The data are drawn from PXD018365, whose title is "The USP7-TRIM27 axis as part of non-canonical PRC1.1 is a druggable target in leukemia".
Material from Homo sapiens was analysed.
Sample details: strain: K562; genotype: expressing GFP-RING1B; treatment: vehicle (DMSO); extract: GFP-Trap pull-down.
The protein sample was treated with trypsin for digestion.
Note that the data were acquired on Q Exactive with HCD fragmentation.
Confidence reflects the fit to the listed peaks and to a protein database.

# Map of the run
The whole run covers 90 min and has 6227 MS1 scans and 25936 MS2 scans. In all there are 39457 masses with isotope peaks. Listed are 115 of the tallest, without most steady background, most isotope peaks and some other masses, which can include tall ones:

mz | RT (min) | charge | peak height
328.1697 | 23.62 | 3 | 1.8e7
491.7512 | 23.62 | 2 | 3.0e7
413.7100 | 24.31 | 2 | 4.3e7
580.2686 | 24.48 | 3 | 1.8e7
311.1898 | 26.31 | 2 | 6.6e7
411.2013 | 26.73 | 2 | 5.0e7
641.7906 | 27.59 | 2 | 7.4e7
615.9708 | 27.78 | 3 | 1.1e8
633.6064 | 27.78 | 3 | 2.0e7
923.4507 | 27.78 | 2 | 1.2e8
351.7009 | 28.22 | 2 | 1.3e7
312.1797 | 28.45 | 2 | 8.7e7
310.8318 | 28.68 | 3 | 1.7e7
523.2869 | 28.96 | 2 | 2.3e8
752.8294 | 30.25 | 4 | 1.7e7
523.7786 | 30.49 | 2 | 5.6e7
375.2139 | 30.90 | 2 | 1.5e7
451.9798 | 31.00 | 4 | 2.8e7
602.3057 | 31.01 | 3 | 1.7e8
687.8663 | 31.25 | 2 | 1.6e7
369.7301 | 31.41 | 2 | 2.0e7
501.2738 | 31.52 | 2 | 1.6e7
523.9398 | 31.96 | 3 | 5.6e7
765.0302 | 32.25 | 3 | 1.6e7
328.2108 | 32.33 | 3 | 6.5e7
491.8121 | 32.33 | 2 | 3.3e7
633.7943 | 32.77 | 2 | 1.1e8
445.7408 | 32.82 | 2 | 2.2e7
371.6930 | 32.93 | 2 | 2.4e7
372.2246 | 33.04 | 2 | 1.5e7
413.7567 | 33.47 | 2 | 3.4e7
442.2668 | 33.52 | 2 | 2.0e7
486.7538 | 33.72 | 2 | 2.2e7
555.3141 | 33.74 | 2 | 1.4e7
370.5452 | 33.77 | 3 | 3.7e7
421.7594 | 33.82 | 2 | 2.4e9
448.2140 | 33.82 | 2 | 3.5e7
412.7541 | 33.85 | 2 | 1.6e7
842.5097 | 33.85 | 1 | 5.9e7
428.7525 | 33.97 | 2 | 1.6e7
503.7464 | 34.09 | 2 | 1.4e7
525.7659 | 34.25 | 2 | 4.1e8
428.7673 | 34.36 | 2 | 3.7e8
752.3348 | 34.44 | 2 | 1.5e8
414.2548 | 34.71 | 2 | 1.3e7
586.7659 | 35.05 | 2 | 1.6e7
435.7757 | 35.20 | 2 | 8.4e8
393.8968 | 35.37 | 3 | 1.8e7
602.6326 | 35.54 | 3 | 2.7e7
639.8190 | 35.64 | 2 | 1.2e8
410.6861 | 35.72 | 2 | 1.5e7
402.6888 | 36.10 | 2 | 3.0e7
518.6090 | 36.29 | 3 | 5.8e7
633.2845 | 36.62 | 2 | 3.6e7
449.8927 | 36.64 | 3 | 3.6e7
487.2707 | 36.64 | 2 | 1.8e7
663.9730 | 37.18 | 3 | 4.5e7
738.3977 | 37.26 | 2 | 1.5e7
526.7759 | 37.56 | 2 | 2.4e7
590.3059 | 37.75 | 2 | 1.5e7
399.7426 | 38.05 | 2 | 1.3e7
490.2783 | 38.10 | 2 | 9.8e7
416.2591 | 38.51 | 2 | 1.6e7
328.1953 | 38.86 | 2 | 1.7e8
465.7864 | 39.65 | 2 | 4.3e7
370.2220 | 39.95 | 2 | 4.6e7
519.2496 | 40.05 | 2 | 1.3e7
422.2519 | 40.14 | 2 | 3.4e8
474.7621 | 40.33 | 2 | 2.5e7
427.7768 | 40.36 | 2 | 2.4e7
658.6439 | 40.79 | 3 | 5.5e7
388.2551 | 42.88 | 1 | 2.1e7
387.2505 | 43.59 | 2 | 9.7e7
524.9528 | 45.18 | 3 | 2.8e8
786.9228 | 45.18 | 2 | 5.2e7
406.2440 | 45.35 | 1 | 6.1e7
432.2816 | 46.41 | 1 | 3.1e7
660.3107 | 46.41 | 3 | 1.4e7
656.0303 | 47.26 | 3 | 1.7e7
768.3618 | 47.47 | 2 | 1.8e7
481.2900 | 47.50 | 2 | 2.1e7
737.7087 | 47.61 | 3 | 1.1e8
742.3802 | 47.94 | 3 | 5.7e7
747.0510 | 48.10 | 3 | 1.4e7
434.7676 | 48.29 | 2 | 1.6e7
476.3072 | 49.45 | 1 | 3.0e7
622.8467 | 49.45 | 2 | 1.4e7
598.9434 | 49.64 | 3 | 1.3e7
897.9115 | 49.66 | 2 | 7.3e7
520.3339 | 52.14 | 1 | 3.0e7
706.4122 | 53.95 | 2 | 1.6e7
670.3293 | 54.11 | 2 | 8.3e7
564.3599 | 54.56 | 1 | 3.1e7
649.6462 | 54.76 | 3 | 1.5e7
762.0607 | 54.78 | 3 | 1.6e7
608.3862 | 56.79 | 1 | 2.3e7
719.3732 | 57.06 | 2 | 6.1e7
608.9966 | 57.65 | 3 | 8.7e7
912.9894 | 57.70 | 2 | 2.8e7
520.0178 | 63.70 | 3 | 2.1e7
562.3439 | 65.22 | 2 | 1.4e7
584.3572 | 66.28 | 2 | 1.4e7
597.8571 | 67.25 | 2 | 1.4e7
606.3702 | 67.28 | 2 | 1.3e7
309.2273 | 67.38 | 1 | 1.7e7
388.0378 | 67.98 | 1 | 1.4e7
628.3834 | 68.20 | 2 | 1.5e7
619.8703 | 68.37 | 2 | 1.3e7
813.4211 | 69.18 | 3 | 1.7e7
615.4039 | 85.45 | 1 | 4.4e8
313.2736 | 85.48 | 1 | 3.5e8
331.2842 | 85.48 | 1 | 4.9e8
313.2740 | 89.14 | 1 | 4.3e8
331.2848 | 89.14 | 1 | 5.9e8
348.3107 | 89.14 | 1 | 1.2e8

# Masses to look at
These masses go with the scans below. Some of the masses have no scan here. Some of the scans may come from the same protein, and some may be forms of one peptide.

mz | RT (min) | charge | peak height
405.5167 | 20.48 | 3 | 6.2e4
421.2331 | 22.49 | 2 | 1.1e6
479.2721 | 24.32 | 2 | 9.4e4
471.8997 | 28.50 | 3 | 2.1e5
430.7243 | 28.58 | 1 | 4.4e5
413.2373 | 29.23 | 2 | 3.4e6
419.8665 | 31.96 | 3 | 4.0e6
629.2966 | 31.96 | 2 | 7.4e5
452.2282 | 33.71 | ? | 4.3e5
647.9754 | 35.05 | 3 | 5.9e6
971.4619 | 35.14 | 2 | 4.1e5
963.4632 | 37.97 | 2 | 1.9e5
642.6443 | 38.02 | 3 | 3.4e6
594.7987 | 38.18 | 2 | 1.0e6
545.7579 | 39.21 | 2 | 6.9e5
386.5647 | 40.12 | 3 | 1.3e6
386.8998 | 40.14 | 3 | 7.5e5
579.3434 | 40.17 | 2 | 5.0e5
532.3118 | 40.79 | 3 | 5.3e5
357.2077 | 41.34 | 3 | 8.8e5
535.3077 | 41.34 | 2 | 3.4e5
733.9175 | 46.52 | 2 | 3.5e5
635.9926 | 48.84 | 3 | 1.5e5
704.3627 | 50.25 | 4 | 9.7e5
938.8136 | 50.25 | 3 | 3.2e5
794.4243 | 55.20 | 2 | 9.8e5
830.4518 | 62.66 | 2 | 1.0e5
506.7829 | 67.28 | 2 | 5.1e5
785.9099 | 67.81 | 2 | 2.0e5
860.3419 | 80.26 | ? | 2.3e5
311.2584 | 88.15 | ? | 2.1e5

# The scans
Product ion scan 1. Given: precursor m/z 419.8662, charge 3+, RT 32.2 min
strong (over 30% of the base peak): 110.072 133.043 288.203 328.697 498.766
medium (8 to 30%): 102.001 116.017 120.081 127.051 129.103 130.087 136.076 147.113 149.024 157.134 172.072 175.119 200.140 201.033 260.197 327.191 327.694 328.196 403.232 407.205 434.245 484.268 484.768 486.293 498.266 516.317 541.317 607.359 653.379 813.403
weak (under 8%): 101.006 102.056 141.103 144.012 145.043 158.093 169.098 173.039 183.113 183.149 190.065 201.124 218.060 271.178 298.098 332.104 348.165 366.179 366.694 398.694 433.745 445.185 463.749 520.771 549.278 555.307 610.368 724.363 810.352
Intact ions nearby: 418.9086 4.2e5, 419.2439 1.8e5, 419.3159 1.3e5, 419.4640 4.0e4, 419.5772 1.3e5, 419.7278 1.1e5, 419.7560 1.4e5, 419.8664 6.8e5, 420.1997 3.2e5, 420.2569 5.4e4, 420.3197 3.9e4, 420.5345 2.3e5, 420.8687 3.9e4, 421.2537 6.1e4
Plausible peptides:
1. C[Carbamidomethyl]GNIC[Carbamidomethyl]HIDLR	confident
From: Lysine-specific demethylase 2B (KDM2B, Q8NHM5)
Assignments: 175.119: y1; 288.203: y2; 403.232: y3; 516.317: y4; 653.379: y5; 327.191: y5++; 813.403: y6; 407.205: y6++; 463.749: y7++; 520.771: y8++; 549.278: y9++; 218.060: b2; 332.104: b3; 445.185: b4; 158.093: y1-NH3; 271.178: y2-NH3; 398.694: y6-NH3++; 133.043: a1; 190.065: a2; 366.179: internal-HID; 110.072: immonium H

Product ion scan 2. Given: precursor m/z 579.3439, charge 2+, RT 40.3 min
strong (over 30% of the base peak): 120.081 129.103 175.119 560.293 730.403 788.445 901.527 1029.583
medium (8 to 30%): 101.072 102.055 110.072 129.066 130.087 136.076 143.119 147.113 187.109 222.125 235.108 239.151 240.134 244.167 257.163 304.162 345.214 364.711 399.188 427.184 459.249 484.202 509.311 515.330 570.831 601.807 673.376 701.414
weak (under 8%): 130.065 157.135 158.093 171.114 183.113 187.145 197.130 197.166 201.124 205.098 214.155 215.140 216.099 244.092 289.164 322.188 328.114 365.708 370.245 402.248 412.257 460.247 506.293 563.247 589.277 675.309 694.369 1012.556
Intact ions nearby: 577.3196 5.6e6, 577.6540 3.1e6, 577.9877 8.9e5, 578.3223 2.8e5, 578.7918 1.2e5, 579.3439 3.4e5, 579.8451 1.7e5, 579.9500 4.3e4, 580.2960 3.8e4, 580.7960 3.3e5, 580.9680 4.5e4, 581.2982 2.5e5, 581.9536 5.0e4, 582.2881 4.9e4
Plausible peptides:
1. KQLSWLINR	confident
From: Lysine-specific demethylase 2B (KDM2B, Q8NHM5)
Assignments: 175.119: y1; 289.164: y2; 402.248: y3; 515.330: y4; 701.414: y5; 788.445: y6; 901.527: y7; 1029.583: y8; 257.163: b2; 370.245: b3; 158.093: y1-NH3; 1012.556: y8-NH3; 506.293: y8-H2O++; 239.151: b2-H2O; 240.134: b2-NH3; 570.831: precursor-NH3++; 101.072: immonium Q

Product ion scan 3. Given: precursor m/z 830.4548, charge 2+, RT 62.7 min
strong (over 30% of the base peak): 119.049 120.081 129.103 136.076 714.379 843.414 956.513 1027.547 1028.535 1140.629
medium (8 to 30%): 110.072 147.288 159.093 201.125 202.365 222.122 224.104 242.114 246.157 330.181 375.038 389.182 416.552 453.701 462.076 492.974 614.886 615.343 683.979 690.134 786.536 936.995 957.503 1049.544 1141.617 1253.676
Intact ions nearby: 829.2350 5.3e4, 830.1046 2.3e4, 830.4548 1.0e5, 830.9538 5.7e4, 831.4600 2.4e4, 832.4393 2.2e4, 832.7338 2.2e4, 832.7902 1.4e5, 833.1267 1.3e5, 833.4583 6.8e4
Plausible peptides:
1. ATSFLLALEPELEAR	fairly confident
From: Dolichyl-diphosphooligosaccharide--protein glycosyltransferase subunit 1 (RPN1, P04843)
Assignments: 246.157: y2; 714.379: y6; 843.414: y7; 956.513: y8; 1027.547: y9; 1140.629: y10; 242.114: b3-H2O; 389.182: b4-H2O; 615.343: b6-H2O; 120.081: immonium F

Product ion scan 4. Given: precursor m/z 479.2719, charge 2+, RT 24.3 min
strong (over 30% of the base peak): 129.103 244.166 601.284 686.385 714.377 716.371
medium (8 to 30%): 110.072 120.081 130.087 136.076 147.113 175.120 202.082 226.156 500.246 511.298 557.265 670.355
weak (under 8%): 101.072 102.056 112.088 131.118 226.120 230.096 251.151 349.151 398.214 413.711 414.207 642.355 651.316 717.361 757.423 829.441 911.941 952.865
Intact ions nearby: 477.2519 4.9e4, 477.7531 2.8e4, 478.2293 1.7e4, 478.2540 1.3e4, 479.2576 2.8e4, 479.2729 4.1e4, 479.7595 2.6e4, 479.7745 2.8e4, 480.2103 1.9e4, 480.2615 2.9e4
Plausible peptides:
1. KPQRGM[Oxidation]PK	tentative
2. KKEAGEAPK	doubtful
From: Nucleotidyltransferase MB21D2 (MB21D2, Q8IYB1), if the peptide is right
Assignments, taking the likeliest candidate: 147.113: y1; 244.166: y2; 829.441: y7; 226.156: b2; 714.377: b6; 129.103: y1-H2O; 130.087: y1-NH3; 686.385: a6; 101.072: immonium Q; 112.088: immonium R-NH3

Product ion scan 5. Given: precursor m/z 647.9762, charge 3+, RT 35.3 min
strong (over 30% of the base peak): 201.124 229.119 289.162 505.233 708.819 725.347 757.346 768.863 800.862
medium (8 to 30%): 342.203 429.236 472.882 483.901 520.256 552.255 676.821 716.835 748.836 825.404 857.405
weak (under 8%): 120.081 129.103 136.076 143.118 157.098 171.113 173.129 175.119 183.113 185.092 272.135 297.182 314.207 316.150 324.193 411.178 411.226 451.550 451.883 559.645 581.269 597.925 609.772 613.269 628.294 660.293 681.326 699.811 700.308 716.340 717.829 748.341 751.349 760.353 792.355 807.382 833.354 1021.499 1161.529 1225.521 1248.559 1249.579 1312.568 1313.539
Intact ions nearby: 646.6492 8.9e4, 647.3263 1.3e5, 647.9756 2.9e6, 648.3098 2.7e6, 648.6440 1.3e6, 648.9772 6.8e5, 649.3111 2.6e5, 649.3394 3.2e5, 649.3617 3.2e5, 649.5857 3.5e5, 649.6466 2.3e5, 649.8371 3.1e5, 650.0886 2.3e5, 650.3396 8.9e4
Plausible peptides:
1. DLLSPPTDNRPGQM[Oxidation]DNR	confident
From: Lysine-specific demethylase 2B (KDM2B, Q8NHM5)
Assignments: 175.119: y1; 289.162: y2; 833.354: y7; 552.255: y9++; 609.772: y10++; 660.293: y11++; 708.819: y12++; 757.346: y13++; 800.862: y14++; 857.405: y15++; 229.119: b2; 342.203: b3; 429.236: b4; 272.135: y2-NH3; 520.256: y9-CH4SO++; 628.294: y11-CH4SO++; 676.821: y12-CH4SO++; 699.811: y12-H2O++; 700.308: y12-NH3++; 725.347: y13-CH4SO++; 748.341: y13-H2O++; 748.836: y13-NH3++; 768.863: y14-CH4SO++; 792.355: y14-NH3++; 825.404: y15-CH4SO++; 324.193: b3-H2O; 411.226: b4-H2O; 201.124: a2; 314.207: a3; 157.098: internal-SP-CO; 185.092: internal-SP

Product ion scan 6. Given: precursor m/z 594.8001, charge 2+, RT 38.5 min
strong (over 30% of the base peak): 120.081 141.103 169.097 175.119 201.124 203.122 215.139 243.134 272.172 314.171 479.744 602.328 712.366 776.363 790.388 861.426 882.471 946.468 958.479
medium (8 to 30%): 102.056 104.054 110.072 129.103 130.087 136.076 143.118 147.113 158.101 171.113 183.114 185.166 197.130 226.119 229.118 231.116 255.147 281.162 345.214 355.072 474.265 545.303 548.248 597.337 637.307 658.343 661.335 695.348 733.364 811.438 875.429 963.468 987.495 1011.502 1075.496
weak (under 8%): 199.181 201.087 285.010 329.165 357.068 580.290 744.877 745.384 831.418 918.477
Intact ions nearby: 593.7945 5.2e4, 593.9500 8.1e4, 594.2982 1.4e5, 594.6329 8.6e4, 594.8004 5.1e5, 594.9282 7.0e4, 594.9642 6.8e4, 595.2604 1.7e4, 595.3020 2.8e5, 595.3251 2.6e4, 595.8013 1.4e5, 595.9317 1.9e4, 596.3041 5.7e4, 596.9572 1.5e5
Plausible peptides:
1. LEAVDLM[Oxidation]EPR	confident
From: Lethal(3)malignant brain tumor-like protein 2 (L3MBTL2, Q969R5) (or a close relative)
Assignments: 175.119: y1; 272.172: y2; 548.248: y4; 661.335: y5; 776.363: y6; 875.429: y7; 946.468: y8; 243.134: b2; 314.171: b3; 255.147: y2-NH3; 597.337: y5-CH4SO; 712.366: y6-CH4SO; 882.471: y8-CH4SO; 215.139: a2; 102.056: immonium E; 104.054: immonium M
Another precursor seems to contribute: MVPAGMGAGLER (2+, m/z 594.80): 231.116: b2; 474.265: y4; 545.303: y5; 602.328: y6; 733.364: y7; 790.388: y8; 861.426: y9; 958.479: y10

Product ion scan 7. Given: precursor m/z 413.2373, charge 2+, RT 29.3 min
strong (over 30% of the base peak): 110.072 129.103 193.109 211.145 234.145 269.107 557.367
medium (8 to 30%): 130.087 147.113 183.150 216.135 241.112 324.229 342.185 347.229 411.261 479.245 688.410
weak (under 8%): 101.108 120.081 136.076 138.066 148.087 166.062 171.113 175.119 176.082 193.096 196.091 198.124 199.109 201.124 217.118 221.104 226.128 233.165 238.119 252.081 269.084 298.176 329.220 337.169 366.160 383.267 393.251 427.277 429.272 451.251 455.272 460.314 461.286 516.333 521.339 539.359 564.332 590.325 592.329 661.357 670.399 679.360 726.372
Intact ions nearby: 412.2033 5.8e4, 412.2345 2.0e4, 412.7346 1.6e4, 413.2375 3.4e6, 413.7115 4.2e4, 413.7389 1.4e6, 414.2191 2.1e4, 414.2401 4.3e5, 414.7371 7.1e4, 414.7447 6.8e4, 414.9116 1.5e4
Plausible peptides:
1. HMPLLSK	confident
From: Lysine-specific demethylase 2B (KDM2B, Q8NHM5)
Assignments: 147.113: y1; 234.145: y2; 347.229: y3; 460.314: y4; 557.367: y5; 688.410: y6; 269.107: b2; 366.160: b3; 479.245: b4; 592.329: b5; 679.360: b6; 129.103: y1-H2O; 130.087: y1-NH3; 216.135: y2-H2O; 217.118: y2-NH3; 329.220: y3-H2O; 539.359: y5-H2O; 670.399: y6-H2O; 661.357: b6-H2O; 241.112: a2; 451.251: a4; 564.332: a5; 183.150: internal-PL-CO; 201.124: internal-LS; 211.145: internal-PL; 324.229: internal-PLL; 342.185: internal-MPL; 411.261: internal-PLLS; 455.272: internal-MPLL; 101.108: immonium K; 110.072: immonium H

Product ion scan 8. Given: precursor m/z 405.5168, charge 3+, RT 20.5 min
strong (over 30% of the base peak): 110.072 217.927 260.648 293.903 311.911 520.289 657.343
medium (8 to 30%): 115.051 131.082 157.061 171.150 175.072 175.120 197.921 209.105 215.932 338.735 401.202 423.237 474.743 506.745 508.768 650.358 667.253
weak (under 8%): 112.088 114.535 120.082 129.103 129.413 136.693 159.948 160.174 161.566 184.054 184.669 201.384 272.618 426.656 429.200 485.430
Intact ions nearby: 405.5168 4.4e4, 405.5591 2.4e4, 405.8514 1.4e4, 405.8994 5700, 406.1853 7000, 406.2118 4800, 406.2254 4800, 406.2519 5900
Plausible peptides:
1. SDM[Oxidation]AHHPTFR	fairly confident
From: Lethal(3)malignant brain tumor-like protein 2 (L3MBTL2, Q969R5)
Assignments: 175.120: y1; 423.237: y3; 520.289: y4; 260.648: y4++; 657.343: y5; 506.745: y8++; 474.743: y8-CH4SO++; 175.072: a2; 209.105: internal-AH; 110.072: immonium H; 112.088: immonium R-NH3; 120.082: immonium F

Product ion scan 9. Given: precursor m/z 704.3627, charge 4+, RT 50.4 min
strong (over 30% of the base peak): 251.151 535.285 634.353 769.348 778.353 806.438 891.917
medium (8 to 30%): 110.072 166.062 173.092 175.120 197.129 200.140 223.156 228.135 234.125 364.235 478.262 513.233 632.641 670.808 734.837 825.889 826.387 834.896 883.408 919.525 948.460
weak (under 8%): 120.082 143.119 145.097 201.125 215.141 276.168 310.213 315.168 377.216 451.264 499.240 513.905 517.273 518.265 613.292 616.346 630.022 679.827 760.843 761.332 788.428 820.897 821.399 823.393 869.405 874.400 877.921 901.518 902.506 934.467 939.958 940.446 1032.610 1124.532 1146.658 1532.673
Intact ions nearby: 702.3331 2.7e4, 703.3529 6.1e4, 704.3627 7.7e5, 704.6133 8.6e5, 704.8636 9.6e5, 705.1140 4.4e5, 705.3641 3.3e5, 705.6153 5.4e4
Plausible peptides:
1. LHLSYC[Carbamidomethyl]NHVTDQSINLLTAVGTTTR	confident
From: Lysine-specific demethylase 2B (KDM2B, Q8NHM5)
Assignments: 175.120: y1; 276.168: y2; 377.216: y3; 478.262: y4; 535.285: y5; 634.353: y6; 806.438: y8; 919.525: y9; 1032.610: y10; 1146.658: y11; 251.151: b2; 364.235: b3; 451.264: b4; 513.233: b8++; 1124.532: b9; 613.292: b10++; 670.808: b11++; 734.837: b12++; 778.353: b13++; 834.896: b14++; 891.917: b15++; 948.460: b16++; 632.641: b16+++; 517.273: y5-H2O; 616.346: y6-H2O; 788.428: y8-H2O; 901.518: y9-H2O; 769.348: b13-H2O++; 825.889: b14-H2O++; 826.387: b14-NH3++; 883.408: b15-NH3++; 223.156: a2; 145.097: internal-TA-CO; 173.092: internal-TA; 197.129: internal-LT-H2O; 200.140: internal-IN-CO; 201.125: internal-LS; 215.141: internal-LT; 228.135: internal-IN; 315.168: internal-SIN; 110.072: immonium H

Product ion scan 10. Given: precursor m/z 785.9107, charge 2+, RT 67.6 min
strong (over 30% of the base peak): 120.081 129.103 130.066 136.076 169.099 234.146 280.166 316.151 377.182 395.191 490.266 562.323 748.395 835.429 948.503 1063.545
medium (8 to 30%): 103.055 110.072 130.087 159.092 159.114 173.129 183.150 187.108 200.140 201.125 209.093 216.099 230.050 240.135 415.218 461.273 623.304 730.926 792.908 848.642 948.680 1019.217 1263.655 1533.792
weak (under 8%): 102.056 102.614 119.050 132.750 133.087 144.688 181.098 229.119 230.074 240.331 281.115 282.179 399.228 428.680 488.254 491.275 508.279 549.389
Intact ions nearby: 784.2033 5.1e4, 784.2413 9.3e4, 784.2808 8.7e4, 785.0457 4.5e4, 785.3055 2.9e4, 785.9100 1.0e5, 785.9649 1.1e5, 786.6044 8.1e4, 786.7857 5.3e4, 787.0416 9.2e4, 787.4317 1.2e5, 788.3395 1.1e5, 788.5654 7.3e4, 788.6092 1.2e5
Plausible peptides:
1. [Gln->pyro-Glu]-QPVSLDLSWTNISK	confident
From: Lysine-specific demethylase 2B (KDM2B, Q8NHM5) (or a close relative)
Assignments: 234.146: y2; 461.273: y4; 562.323: y5; 748.395: y6; 835.429: y7; 948.503: y8; 1063.545: y9; 1263.655: y11; 209.093: b2; 395.191: b4; 508.279: b5; 623.304: b6; 129.103: y1-H2O; 130.087: y1-NH3; 377.182: b4-H2O; 490.266: b5-H2O; 181.098: a2; 280.166: a3; 159.114: internal-VS-CO; 169.099: internal-VS-H2O; 173.129: internal-SL-CO; 187.108: internal-VS; 201.125: internal-SL; 216.099: internal-TN; 229.119: internal-LD; 316.151: internal-SLD; 415.218: internal-VSLD; 488.254: internal-LSWT; 159.092: immonium W

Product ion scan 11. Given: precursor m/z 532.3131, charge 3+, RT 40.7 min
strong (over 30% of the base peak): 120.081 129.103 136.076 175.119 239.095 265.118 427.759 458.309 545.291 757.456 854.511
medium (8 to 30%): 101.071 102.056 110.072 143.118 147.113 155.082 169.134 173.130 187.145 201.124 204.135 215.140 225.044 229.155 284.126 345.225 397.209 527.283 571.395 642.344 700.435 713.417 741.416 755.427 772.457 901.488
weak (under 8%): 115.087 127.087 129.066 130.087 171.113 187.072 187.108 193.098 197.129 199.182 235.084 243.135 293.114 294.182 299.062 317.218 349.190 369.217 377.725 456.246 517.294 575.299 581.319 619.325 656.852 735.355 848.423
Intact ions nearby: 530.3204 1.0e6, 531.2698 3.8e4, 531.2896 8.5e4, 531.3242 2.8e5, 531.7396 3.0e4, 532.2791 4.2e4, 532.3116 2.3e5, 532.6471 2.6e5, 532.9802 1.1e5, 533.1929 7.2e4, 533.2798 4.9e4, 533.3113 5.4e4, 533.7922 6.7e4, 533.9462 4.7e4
Plausible peptides:
1. KISSEPVPGEIIAVR	confident
From: Lethal(3)malignant brain tumor-like protein 2 (L3MBTL2, Q969R5)
Assignments: 175.119: y1; 345.225: y3; 458.309: y4; 571.395: y5; 700.435: y6; 757.456: y7; 854.511: y8; 427.759: y8++; 545.291: b5; 642.344: b6; 741.416: b7; 527.283: b5-H2O; 713.417: a7; 284.126: internal-PGE; 294.182: internal-PVP; 397.209: internal-PGEI; 102.056: immonium E

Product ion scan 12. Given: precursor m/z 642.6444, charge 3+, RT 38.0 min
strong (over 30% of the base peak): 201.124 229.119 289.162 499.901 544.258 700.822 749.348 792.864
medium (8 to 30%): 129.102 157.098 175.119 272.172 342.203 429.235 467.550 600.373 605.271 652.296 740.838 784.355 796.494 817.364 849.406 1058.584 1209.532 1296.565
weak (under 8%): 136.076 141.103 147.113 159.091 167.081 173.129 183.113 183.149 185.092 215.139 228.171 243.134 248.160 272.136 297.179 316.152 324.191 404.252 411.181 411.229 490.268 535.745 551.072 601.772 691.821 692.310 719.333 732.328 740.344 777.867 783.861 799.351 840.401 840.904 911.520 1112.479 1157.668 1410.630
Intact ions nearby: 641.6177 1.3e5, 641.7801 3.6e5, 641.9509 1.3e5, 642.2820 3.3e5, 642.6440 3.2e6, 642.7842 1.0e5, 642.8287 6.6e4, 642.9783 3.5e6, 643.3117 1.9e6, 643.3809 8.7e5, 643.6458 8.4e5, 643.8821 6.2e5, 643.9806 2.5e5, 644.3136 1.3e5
Against scan 5, this peptide measures about 16.00 Da lighter. The peaks in common include scan 5's b2, b3, b4, y1 and y2. Shifted by that mass, divided by the ion's charge: scan 5's y7 to 817.364, y9++ to 544.258, y10++ to 601.772, y11++ to 652.296, y12++ to 700.822.
Plausible peptides:
1. DLLSPPTDNRPGQMDNR	confident
From: Lysine-specific demethylase 2B (KDM2B, Q8NHM5)
Assignments: 175.119: y1; 289.162: y2; 817.364: y7; 544.258: y9++; 601.772: y10++; 652.296: y11++; 700.822: y12++; 749.348: y13++; 792.864: y14++; 849.406: y15++; 229.119: b2; 342.203: b3; 429.235: b4; 272.136: y2-NH3; 799.351: y7-H2O; 535.745: y9-NH3++; 691.821: y12-H2O++; 692.310: y12-NH3++; 740.344: y13-H2O++; 740.838: y13-NH3++; 783.861: y14-H2O++; 784.355: y14-NH3++; 840.401: y15-H2O++; 324.191: b3-H2O; 411.229: b4-H2O; 201.124: a2; 157.098: internal-SP-CO; 167.081: internal-SP-H2O; 185.092: internal-SP; 840.904: y15-H2O++ isotope

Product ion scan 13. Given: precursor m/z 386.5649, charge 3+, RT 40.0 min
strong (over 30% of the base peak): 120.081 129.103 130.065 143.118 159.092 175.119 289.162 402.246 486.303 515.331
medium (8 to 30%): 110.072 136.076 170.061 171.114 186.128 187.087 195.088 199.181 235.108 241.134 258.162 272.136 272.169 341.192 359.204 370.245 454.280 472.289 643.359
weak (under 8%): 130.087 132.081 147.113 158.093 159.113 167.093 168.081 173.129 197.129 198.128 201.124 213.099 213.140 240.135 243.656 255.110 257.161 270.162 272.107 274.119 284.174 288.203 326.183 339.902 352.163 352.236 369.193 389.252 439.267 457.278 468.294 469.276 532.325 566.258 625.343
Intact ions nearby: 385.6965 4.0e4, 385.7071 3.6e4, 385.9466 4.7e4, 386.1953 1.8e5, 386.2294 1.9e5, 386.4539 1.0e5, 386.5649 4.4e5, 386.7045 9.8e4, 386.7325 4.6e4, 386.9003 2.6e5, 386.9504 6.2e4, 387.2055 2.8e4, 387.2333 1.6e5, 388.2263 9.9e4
The same neutral mass as scan 2, at another charge and at about the same time. Shared peaks include scan 2's b2, b3, y1, y2, y3 and y4.
Plausible peptides:
1. KQLSWLINR	confident
From: Lysine-specific demethylase 2B (KDM2B, Q8NHM5)
Assignments: 175.119: y1; 289.162: y2; 402.246: y3; 515.331: y4; 257.161: b2; 370.245: b3; 457.278: b4; 643.359: b5; 158.093: y1-NH3; 272.136: y2-NH3; 240.135: b2-NH3; 352.236: b3-H2O; 439.267: b4-H2O; 625.343: b5-H2O; 159.092: immonium W

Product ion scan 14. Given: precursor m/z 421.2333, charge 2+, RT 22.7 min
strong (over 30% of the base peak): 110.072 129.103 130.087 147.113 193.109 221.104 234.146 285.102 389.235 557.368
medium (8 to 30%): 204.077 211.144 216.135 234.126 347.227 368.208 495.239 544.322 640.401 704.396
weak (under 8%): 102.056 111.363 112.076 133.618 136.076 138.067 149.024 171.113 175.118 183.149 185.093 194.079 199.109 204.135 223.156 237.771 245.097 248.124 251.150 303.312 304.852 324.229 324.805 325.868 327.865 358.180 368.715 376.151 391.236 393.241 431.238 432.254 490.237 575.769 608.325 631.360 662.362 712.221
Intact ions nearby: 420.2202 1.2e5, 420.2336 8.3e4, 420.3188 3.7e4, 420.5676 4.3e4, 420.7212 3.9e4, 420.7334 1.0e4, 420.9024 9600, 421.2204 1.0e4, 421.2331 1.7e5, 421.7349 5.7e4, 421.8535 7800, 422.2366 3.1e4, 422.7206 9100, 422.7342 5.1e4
Against scan 7, the neutral mass is about 15.99 Da heavier. Shared peaks include that scan's y1, y2, y3 and y5. Moved by the same mass: that scan's b2 to 285.102, b4 to 495.239, b5 to 608.325, y6 to 704.396.
Plausible peptides:
1. HM[Oxidation]PLLSK	confident
From: Lysine-specific demethylase 2B (KDM2B, Q8NHM5)
Assignments: 147.113: y1; 234.146: y2; 347.227: y3; 557.368: y5; 704.396: y6; 285.102: b2; 495.239: b4; 248.124: b4++; 608.325: b5; 129.103: y1-H2O; 130.087: y1-NH3; 216.135: y2-H2O; 640.401: y6-CH4SO; 221.104: b2-CH4SO; 431.238: b4-CH4SO; 544.322: b5-CH4SO; 631.360: b6-CH4SO; 389.235: precursor-CH4SO++; 183.149: internal-PL-CO; 211.144: internal-PL; 245.097: internal-M[Oxidation]P; 324.229: internal-PLL; 358.180: internal-M[Oxidation]PL; 110.072: immonium H

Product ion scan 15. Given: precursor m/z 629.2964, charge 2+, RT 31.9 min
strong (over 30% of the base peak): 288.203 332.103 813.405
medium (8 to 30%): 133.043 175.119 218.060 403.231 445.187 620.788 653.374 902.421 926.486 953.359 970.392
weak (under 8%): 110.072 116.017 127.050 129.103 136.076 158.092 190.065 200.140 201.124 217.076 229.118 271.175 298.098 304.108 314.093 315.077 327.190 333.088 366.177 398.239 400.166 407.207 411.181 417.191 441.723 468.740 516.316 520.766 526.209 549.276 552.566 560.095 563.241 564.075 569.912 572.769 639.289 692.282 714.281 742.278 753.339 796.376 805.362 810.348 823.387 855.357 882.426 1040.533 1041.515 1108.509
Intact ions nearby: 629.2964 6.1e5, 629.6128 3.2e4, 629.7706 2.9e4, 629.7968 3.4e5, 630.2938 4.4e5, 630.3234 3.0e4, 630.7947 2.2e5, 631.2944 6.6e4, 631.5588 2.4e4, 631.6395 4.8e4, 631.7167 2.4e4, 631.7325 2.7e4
The same neutral mass as scan 1, in a different charge state and at about the same time. Recurring here: scan 1's y3, y4, y5, y5++, y6, y6++, y8++ and y9++.
Plausible peptides:
1. C[Carbamidomethyl]GNIC[Carbamidomethyl]HIDLR	confident
From: Lysine-specific demethylase 2B (KDM2B, Q8NHM5)
Assignments: 175.119: y1; 288.203: y2; 403.231: y3; 516.316: y4; 653.374: y5; 327.190: y5++; 813.405: y6; 407.207: y6++; 926.486: y7; 1040.533: y8; 520.766: y8++; 549.276: y9++; 218.060: b2; 332.103: b3; 445.187: b4; 742.278: b6; 855.357: b7; 970.392: b8; 158.092: y1-NH3; 271.175: y2-NH3; 796.376: y6-NH3; 314.093: b3-H2O; 315.077: b3-NH3; 953.359: b8-NH3; 133.043: a1; 190.065: a2; 304.108: a3; 417.191: a4; 714.281: a6; 620.788: precursor-NH3++; 201.124: internal-ID-CO; 229.118: internal-ID; 298.098: internal-C[Carbamidomethyl]H; 366.177: internal-HID; 411.181: internal-IC[Carbamidomethyl]H; 526.209: internal-C[Carbamidomethyl]HID; 110.072: immonium H

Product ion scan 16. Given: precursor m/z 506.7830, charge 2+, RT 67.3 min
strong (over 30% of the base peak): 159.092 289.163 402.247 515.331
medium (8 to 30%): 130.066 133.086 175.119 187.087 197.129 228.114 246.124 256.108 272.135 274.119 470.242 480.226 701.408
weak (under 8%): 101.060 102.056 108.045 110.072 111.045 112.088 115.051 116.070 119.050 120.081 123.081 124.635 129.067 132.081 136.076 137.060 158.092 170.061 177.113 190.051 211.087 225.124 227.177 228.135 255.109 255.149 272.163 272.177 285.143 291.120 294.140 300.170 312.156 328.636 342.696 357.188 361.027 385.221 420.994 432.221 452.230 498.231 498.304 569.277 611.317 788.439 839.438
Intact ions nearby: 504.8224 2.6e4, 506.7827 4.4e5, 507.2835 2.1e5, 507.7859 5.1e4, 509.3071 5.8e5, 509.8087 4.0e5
Compared with scan 13, this peptide measures about 145.12 Da lighter. The peaks in common include scan 13's y1, y2, y3 and y4. Shifted by that mass: that scan's b3 to 225.124 (b2 here), b4 to 312.156 (b3 here), b5 to 498.231 (b4 here).
Plausible peptides:
1. [Gln->pyro-Glu]-QLSWLINR	confident
From: Lysine-specific demethylase 2B (KDM2B, Q8NHM5)
Assignments: 175.119: y1; 289.163: y2; 402.247: y3; 515.331: y4; 701.408: y5; 788.439: y6; 225.124: b2; 312.156: b3; 498.231: b4; 611.317: b5; 158.092: y1-NH3; 272.135: y2-NH3; 385.221: y3-NH3; 498.304: y4-NH3; 342.696: y5-NH3++; 480.226: b4-H2O; 197.129: a2; 470.242: a4; 227.177: internal-LI; 228.135: internal-IN; 246.124: internal-SW-CO; 256.108: internal-SW-H2O; 272.177: internal-WL-CO; 274.119: internal-SW; 300.170: internal-WL; 112.088: immonium R-NH3; 159.092: immonium W

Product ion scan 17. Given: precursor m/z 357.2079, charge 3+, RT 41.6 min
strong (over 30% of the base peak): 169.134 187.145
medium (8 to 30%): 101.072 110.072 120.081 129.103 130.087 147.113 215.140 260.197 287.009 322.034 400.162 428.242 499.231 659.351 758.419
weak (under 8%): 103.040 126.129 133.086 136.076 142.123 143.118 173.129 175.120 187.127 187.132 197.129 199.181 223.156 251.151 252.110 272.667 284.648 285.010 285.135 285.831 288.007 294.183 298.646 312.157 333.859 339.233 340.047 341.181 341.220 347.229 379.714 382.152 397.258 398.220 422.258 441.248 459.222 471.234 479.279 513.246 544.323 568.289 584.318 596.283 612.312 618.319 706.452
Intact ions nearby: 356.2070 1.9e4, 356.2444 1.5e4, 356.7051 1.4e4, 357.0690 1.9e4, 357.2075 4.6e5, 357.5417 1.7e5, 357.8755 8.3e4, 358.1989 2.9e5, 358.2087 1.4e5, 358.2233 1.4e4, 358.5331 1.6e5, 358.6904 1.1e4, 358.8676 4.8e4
Plausible peptides:
1. TLPVDFHIK	confident
From: Lethal(3)malignant brain tumor-like protein 2 (L3MBTL2, Q969R5)
Assignments: 147.113: y1; 260.197: y2; 397.258: y3; 544.323: y4; 272.667: y4++; 659.351: y5; 758.419: y6; 379.714: y6++; 428.242: y7++; 285.831: y7+++; 215.140: b2; 129.103: y1-H2O; 130.087: y1-NH3; 197.129: b2-H2O; 294.183: b3-H2O; 187.145: a2; 223.156: internal-HI-CO; 251.151: internal-HI; 285.135: internal-FH; 312.157: internal-PVD; 398.220: internal-FHI; 400.162: internal-DFH; 459.222: internal-PVDF; 499.231: internal-VDFH; 513.246: internal-DFHI; 596.283: internal-PVDFH; 110.072: immonium H; 120.081: immonium F

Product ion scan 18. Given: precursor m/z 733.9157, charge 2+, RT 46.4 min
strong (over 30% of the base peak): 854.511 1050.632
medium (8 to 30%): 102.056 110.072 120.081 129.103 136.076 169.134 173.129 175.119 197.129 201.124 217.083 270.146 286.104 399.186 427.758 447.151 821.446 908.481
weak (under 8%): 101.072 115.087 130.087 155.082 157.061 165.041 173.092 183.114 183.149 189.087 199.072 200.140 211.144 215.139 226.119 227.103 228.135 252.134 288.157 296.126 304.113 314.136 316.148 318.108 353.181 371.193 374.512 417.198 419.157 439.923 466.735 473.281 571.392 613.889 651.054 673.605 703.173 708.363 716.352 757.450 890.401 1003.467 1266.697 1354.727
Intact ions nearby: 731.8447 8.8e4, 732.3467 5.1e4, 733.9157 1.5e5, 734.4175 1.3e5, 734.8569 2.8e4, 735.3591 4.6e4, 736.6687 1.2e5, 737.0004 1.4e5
Compared with scan 11, the neutral mass is about 128.10 Da lighter. The peaks in common include scan 11's y1, y5, y7, y8 and y8++. Shifted by that mass: that scan's b5 to 417.198 (b4 here).
Plausible peptides:
1. ISSEPVPGEIIAVR	confident
From: Lethal(3)malignant brain tumor-like protein 2 (L3MBTL2, Q969R5)
Assignments: 175.119: y1; 571.392: y5; 757.450: y7; 854.511: y8; 427.758: y8++; 1050.632: y10; 1266.697: y12; 201.124: b2; 288.157: b3; 417.198: b4; 183.114: b2-H2O; 270.146: b3-H2O; 399.186: b4-H2O; 173.129: a2; 155.082: internal-PG; 169.134: internal-PV-CO; 189.087: internal-SE-CO; 197.129: internal-PV; 199.072: internal-SE-H2O; 217.083: internal-SE; 227.103: internal-EP; 286.104: internal-SSE-H2O; 296.126: internal-SEP-H2O; 304.113: internal-SSE; 314.136: internal-SEP; 102.056: immonium E

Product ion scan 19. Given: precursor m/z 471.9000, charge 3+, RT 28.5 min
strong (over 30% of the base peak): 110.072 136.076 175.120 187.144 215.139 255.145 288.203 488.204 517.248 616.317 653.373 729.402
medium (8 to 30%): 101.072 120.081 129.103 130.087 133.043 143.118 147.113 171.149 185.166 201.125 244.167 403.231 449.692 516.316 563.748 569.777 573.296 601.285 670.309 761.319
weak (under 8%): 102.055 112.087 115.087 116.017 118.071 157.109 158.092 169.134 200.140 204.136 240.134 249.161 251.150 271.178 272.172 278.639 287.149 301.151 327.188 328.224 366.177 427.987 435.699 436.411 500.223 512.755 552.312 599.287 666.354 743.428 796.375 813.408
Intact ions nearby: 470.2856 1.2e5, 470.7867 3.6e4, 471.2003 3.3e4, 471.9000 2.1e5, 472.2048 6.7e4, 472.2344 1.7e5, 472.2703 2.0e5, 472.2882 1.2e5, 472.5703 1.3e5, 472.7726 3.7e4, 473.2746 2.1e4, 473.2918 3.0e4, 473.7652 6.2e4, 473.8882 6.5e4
Against scan 15, the neutral mass is about 156.10 Da heavier. Recurring here: that scan's y1, y2, y3, y4, y5, y5++ and y6. Shifted by that mass: that scan's b3 to 488.204 (b4 here), b4 to 601.285 (b5 here).
Plausible peptides:
1. RC[Carbamidomethyl]GNIC[Carbamidomethyl]HIDLR	confident
From: Lysine-specific demethylase 2B (KDM2B, Q8NHM5)
Assignments: 175.120: y1; 288.203: y2; 403.231: y3; 516.316: y4; 653.373: y5; 327.188: y5++; 813.408: y6; 488.204: b4; 601.285: b5; 301.151: b5++; 761.319: b6; 449.692: b7++; 563.748: b9++; 157.109: y1-H2O; 158.092: y1-NH3; 271.178: y2-NH3; 796.375: y6-NH3; 573.296: a5; 366.177: internal-HID; 110.072: immonium H; 112.087: immonium R-NH3; 133.043: immonium C(cam)
Another precursor seems to contribute: TLLVNNNR (2+, m/z 472.27): 215.139: b2; 328.224: b3; 517.248: y4; 616.317: y5; 729.402: y6

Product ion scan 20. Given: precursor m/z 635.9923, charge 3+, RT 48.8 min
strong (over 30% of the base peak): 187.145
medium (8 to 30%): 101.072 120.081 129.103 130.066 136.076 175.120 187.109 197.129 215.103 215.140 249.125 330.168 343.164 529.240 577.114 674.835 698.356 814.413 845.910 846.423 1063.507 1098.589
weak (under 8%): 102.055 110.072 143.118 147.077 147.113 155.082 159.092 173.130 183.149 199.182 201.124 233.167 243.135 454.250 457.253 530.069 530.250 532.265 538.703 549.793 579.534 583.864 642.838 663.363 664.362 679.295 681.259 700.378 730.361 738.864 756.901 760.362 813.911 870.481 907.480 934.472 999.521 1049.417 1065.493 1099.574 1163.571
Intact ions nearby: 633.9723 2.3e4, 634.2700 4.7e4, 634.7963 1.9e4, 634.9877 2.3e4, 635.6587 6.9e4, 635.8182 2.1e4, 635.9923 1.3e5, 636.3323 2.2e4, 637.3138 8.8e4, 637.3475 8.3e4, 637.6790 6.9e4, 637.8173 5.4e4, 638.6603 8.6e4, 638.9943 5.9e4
Plausible peptides:
1. TLDVQWVEGLKDAQM[Oxidation]R as its M+1 isotope	leaning
From: Lysine-specific demethylase 2B (KDM2B, Q8NHM5), if the peptide is right
Assignments: 175.120: y1; 934.472: y8; 1063.507: y9; 532.265: y9++; 674.835: y11++; 738.864: y12++; 845.910: y14++; 215.140: b2; 330.168: b3; 457.253: y4-CH4SO; 870.481: y8-CH4SO; 999.521: y9-CH4SO; 1098.589: y10-CH4SO; 642.838: y11-CH4SO++; 730.361: y12-NH3++; 813.911: y14-CH4SO++; 197.129: b2-H2O; 187.145: a2; 529.240: internal-DVQW; 101.072: immonium Q; 102.055: immonium E; 159.092: immonium W; 814.413: y14-CH4SO++ isotope

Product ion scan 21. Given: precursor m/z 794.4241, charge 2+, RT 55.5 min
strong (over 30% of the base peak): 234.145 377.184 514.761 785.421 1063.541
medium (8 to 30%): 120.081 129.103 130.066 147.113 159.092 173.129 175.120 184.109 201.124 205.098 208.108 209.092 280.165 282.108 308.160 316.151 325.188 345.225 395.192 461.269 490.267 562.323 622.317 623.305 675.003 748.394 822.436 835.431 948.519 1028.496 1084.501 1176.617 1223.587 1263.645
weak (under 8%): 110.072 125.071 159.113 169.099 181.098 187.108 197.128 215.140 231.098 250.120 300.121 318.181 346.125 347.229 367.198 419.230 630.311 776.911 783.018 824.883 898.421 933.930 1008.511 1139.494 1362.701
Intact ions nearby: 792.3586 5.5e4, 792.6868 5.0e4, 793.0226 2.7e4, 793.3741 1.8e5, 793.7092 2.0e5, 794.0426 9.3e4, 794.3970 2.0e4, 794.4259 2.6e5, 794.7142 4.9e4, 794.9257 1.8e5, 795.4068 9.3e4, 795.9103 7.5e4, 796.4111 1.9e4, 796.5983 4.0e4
Against scan 10, this peptide measures about 17.03 Da heavier. The peaks in common include that scan's y2, y4, y5, y6, y7, y8, y9 and y11.
Plausible peptides:
1. QPVSLDLSWTNISK	confident
From: Lysine-specific demethylase 2B (KDM2B, Q8NHM5) (or a close relative)
Assignments: 147.113: y1; 234.145: y2; 347.229: y3; 461.269: y4; 562.323: y5; 748.394: y6; 835.431: y7; 948.519: y8; 1063.541: y9; 1176.617: y10; 1263.645: y11; 1362.701: y12; 325.188: b3; 129.103: y1-H2O; 208.108: b2-H2O; 209.092: b2-NH3; 308.160: b3-NH3; 395.192: b4-NH3; 622.317: b6-H2O; 623.305: b6-NH3; 822.436: b8-H2O; 1008.511: b9-H2O; 1223.587: b11-H2O; 785.421: precursor-H2O++; 159.113: internal-VS-CO; 169.099: internal-VS-H2O; 173.129: internal-SL-CO; 187.108: internal-VS; 197.128: internal-PV; 201.124: internal-SL; 316.151: internal-SLD; 159.092: immonium W

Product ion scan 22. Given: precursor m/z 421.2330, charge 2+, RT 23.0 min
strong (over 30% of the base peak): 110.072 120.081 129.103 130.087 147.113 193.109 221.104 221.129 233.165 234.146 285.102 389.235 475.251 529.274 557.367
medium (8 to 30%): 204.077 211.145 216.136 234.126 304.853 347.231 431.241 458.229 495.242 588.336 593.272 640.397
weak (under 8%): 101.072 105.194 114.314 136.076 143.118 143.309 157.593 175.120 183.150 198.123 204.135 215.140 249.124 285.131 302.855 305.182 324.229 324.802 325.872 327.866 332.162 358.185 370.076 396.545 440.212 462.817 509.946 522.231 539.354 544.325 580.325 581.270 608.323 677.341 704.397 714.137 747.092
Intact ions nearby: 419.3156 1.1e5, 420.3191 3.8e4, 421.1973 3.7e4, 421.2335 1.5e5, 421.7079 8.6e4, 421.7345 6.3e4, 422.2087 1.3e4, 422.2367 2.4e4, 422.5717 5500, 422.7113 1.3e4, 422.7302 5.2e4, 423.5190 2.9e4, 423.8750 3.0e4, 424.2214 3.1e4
Same precursor as scan 14 and at about the same time. Recurring here: that scan's b2, b4, b5, y1, y2, y3, y5 and y6.
Plausible peptides:
1. HM[Oxidation]PLLSK	confident
From: Lysine-specific demethylase 2B (KDM2B, Q8NHM5)
Assignments: 147.113: y1; 234.146: y2; 347.231: y3; 557.367: y5; 704.397: y6; 285.102: b2; 495.242: b4; 608.323: b5; 129.103: y1-H2O; 130.087: y1-NH3; 216.136: y2-H2O; 539.354: y5-H2O; 221.104: b2-CH4SO; 431.241: b4-CH4SO; 544.325: b5-CH4SO; 677.341: b6-H2O; 580.325: a5; 389.235: precursor-CH4SO++; 324.229: internal-PLL; 110.072: immonium H

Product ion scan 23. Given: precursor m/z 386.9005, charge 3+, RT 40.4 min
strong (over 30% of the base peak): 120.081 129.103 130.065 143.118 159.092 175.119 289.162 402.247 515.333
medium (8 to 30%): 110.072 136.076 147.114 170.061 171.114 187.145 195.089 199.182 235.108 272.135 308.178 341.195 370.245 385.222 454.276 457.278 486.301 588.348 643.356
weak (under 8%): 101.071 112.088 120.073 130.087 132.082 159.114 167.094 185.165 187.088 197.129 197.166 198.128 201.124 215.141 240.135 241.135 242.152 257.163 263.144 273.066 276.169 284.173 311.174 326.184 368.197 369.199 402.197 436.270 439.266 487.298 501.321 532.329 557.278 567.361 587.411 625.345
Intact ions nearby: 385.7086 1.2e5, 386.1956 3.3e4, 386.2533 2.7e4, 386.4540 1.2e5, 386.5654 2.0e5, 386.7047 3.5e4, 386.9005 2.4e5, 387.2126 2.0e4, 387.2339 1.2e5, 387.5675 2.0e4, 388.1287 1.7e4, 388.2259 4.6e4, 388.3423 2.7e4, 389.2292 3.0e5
Plausible peptides:
1. KQLSWLINR as its M+1 isotope	confident
From: Lysine-specific demethylase 2B (KDM2B, Q8NHM5)
Assignments: 175.119: y1; 289.162: y2; 402.247: y3; 515.333: y4; 257.163: b2; 370.245: b3; 457.278: b4; 643.356: b5; 272.135: y2-NH3; 385.222: y3-NH3; 240.135: b2-NH3; 439.266: b4-H2O; 625.345: b5-H2O; 201.124: internal-LS; 242.152: internal-QL; 101.071: immonium Q; 112.088: immonium R-NH3; 159.092: immonium W

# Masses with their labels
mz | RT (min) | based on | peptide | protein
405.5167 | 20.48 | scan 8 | SDM[Oxidation]AHHPTFR | L3MBTL2
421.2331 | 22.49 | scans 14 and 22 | HM[Oxidation]PLLSK | KDM2B
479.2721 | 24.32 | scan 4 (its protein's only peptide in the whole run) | KPQRGM[Oxidation]PK (uncertain) | MB21D2, if the peptide is right (rests on one peptide)
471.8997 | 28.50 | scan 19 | RC[Carbamidomethyl]GNIC[Carbamidomethyl]HIDLR | KDM2B
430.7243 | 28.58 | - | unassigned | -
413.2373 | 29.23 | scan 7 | HMPLLSK | KDM2B
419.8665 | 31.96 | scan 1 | C[Carbamidomethyl]GNIC[Carbamidomethyl]HIDLR | KDM2B
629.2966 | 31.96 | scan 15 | C[Carbamidomethyl]GNIC[Carbamidomethyl]HIDLR | KDM2B
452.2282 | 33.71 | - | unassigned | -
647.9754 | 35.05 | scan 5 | DLLSPPTDNRPGQM[Oxidation]DNR | KDM2B
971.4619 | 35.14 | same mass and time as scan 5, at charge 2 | DLLSPPTDNRPGQM[Oxidation]DNR | KDM2B
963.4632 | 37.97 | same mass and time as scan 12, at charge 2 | DLLSPPTDNRPGQMDNR | KDM2B
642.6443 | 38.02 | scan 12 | DLLSPPTDNRPGQMDNR | KDM2B
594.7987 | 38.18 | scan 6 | LEAVDLM[Oxidation]EPR | L3MBTL2 (or a close relative)
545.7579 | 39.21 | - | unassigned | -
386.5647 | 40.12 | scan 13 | KQLSWLINR | KDM2B
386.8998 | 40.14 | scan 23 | KQLSWLINR as its M+1 isotope | KDM2B
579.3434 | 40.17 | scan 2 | KQLSWLINR | KDM2B
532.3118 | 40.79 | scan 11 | KISSEPVPGEIIAVR | L3MBTL2
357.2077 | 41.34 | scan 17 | TLPVDFHIK | L3MBTL2
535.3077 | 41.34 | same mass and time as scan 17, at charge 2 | TLPVDFHIK | L3MBTL2
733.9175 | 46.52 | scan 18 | ISSEPVPGEIIAVR | L3MBTL2
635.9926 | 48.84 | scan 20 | TLDVQWVEGLKDAQM[Oxidation]R as its M+1 isotope (uncertain) | KDM2B, if the peptide is right
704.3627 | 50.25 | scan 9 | LHLSYC[Carbamidomethyl]NHVTDQSINLLTAVGTTTR | KDM2B
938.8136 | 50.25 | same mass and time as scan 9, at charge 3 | LHLSYC[Carbamidomethyl]NHVTDQSINLLTAVGTTTR | KDM2B
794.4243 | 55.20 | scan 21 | QPVSLDLSWTNISK | KDM2B (or a close relative)
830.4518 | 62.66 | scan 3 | ATSFLLALEPELEAR | RPN1
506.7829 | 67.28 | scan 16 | [Gln->pyro-Glu]-QLSWLINR | KDM2B
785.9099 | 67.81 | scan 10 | [Gln->pyro-Glu]-QPVSLDLSWTNISK | KDM2B (or a close relative)
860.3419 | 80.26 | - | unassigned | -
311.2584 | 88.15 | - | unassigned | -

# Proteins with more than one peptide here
- Scans 1, 2, 5, 7, 9, 10, 12, 13, 14, 15, 16, 19, 21, 22 and 23: 8 peptides of Lysine-specific demethylase 2B (KDM2B, Q8NHM5). These scans cover residues 1125-1147, 1193-1209, 1236-1267 and 1291-1301 of its 1336 residues. 1 of the peptides could also come from a close relative. Scan 20 may belong here too.
- Scans 6, 8, 11, 17 and 18: 5 peptides of Lethal(3)malignant brain tumor-like protein 2 (L3MBTL2, Q969R5). These scans cover residues 306-314, 395-404, 542-551 and 659-673 of its 705 residues. 1 of the peptides could also come from a close relative.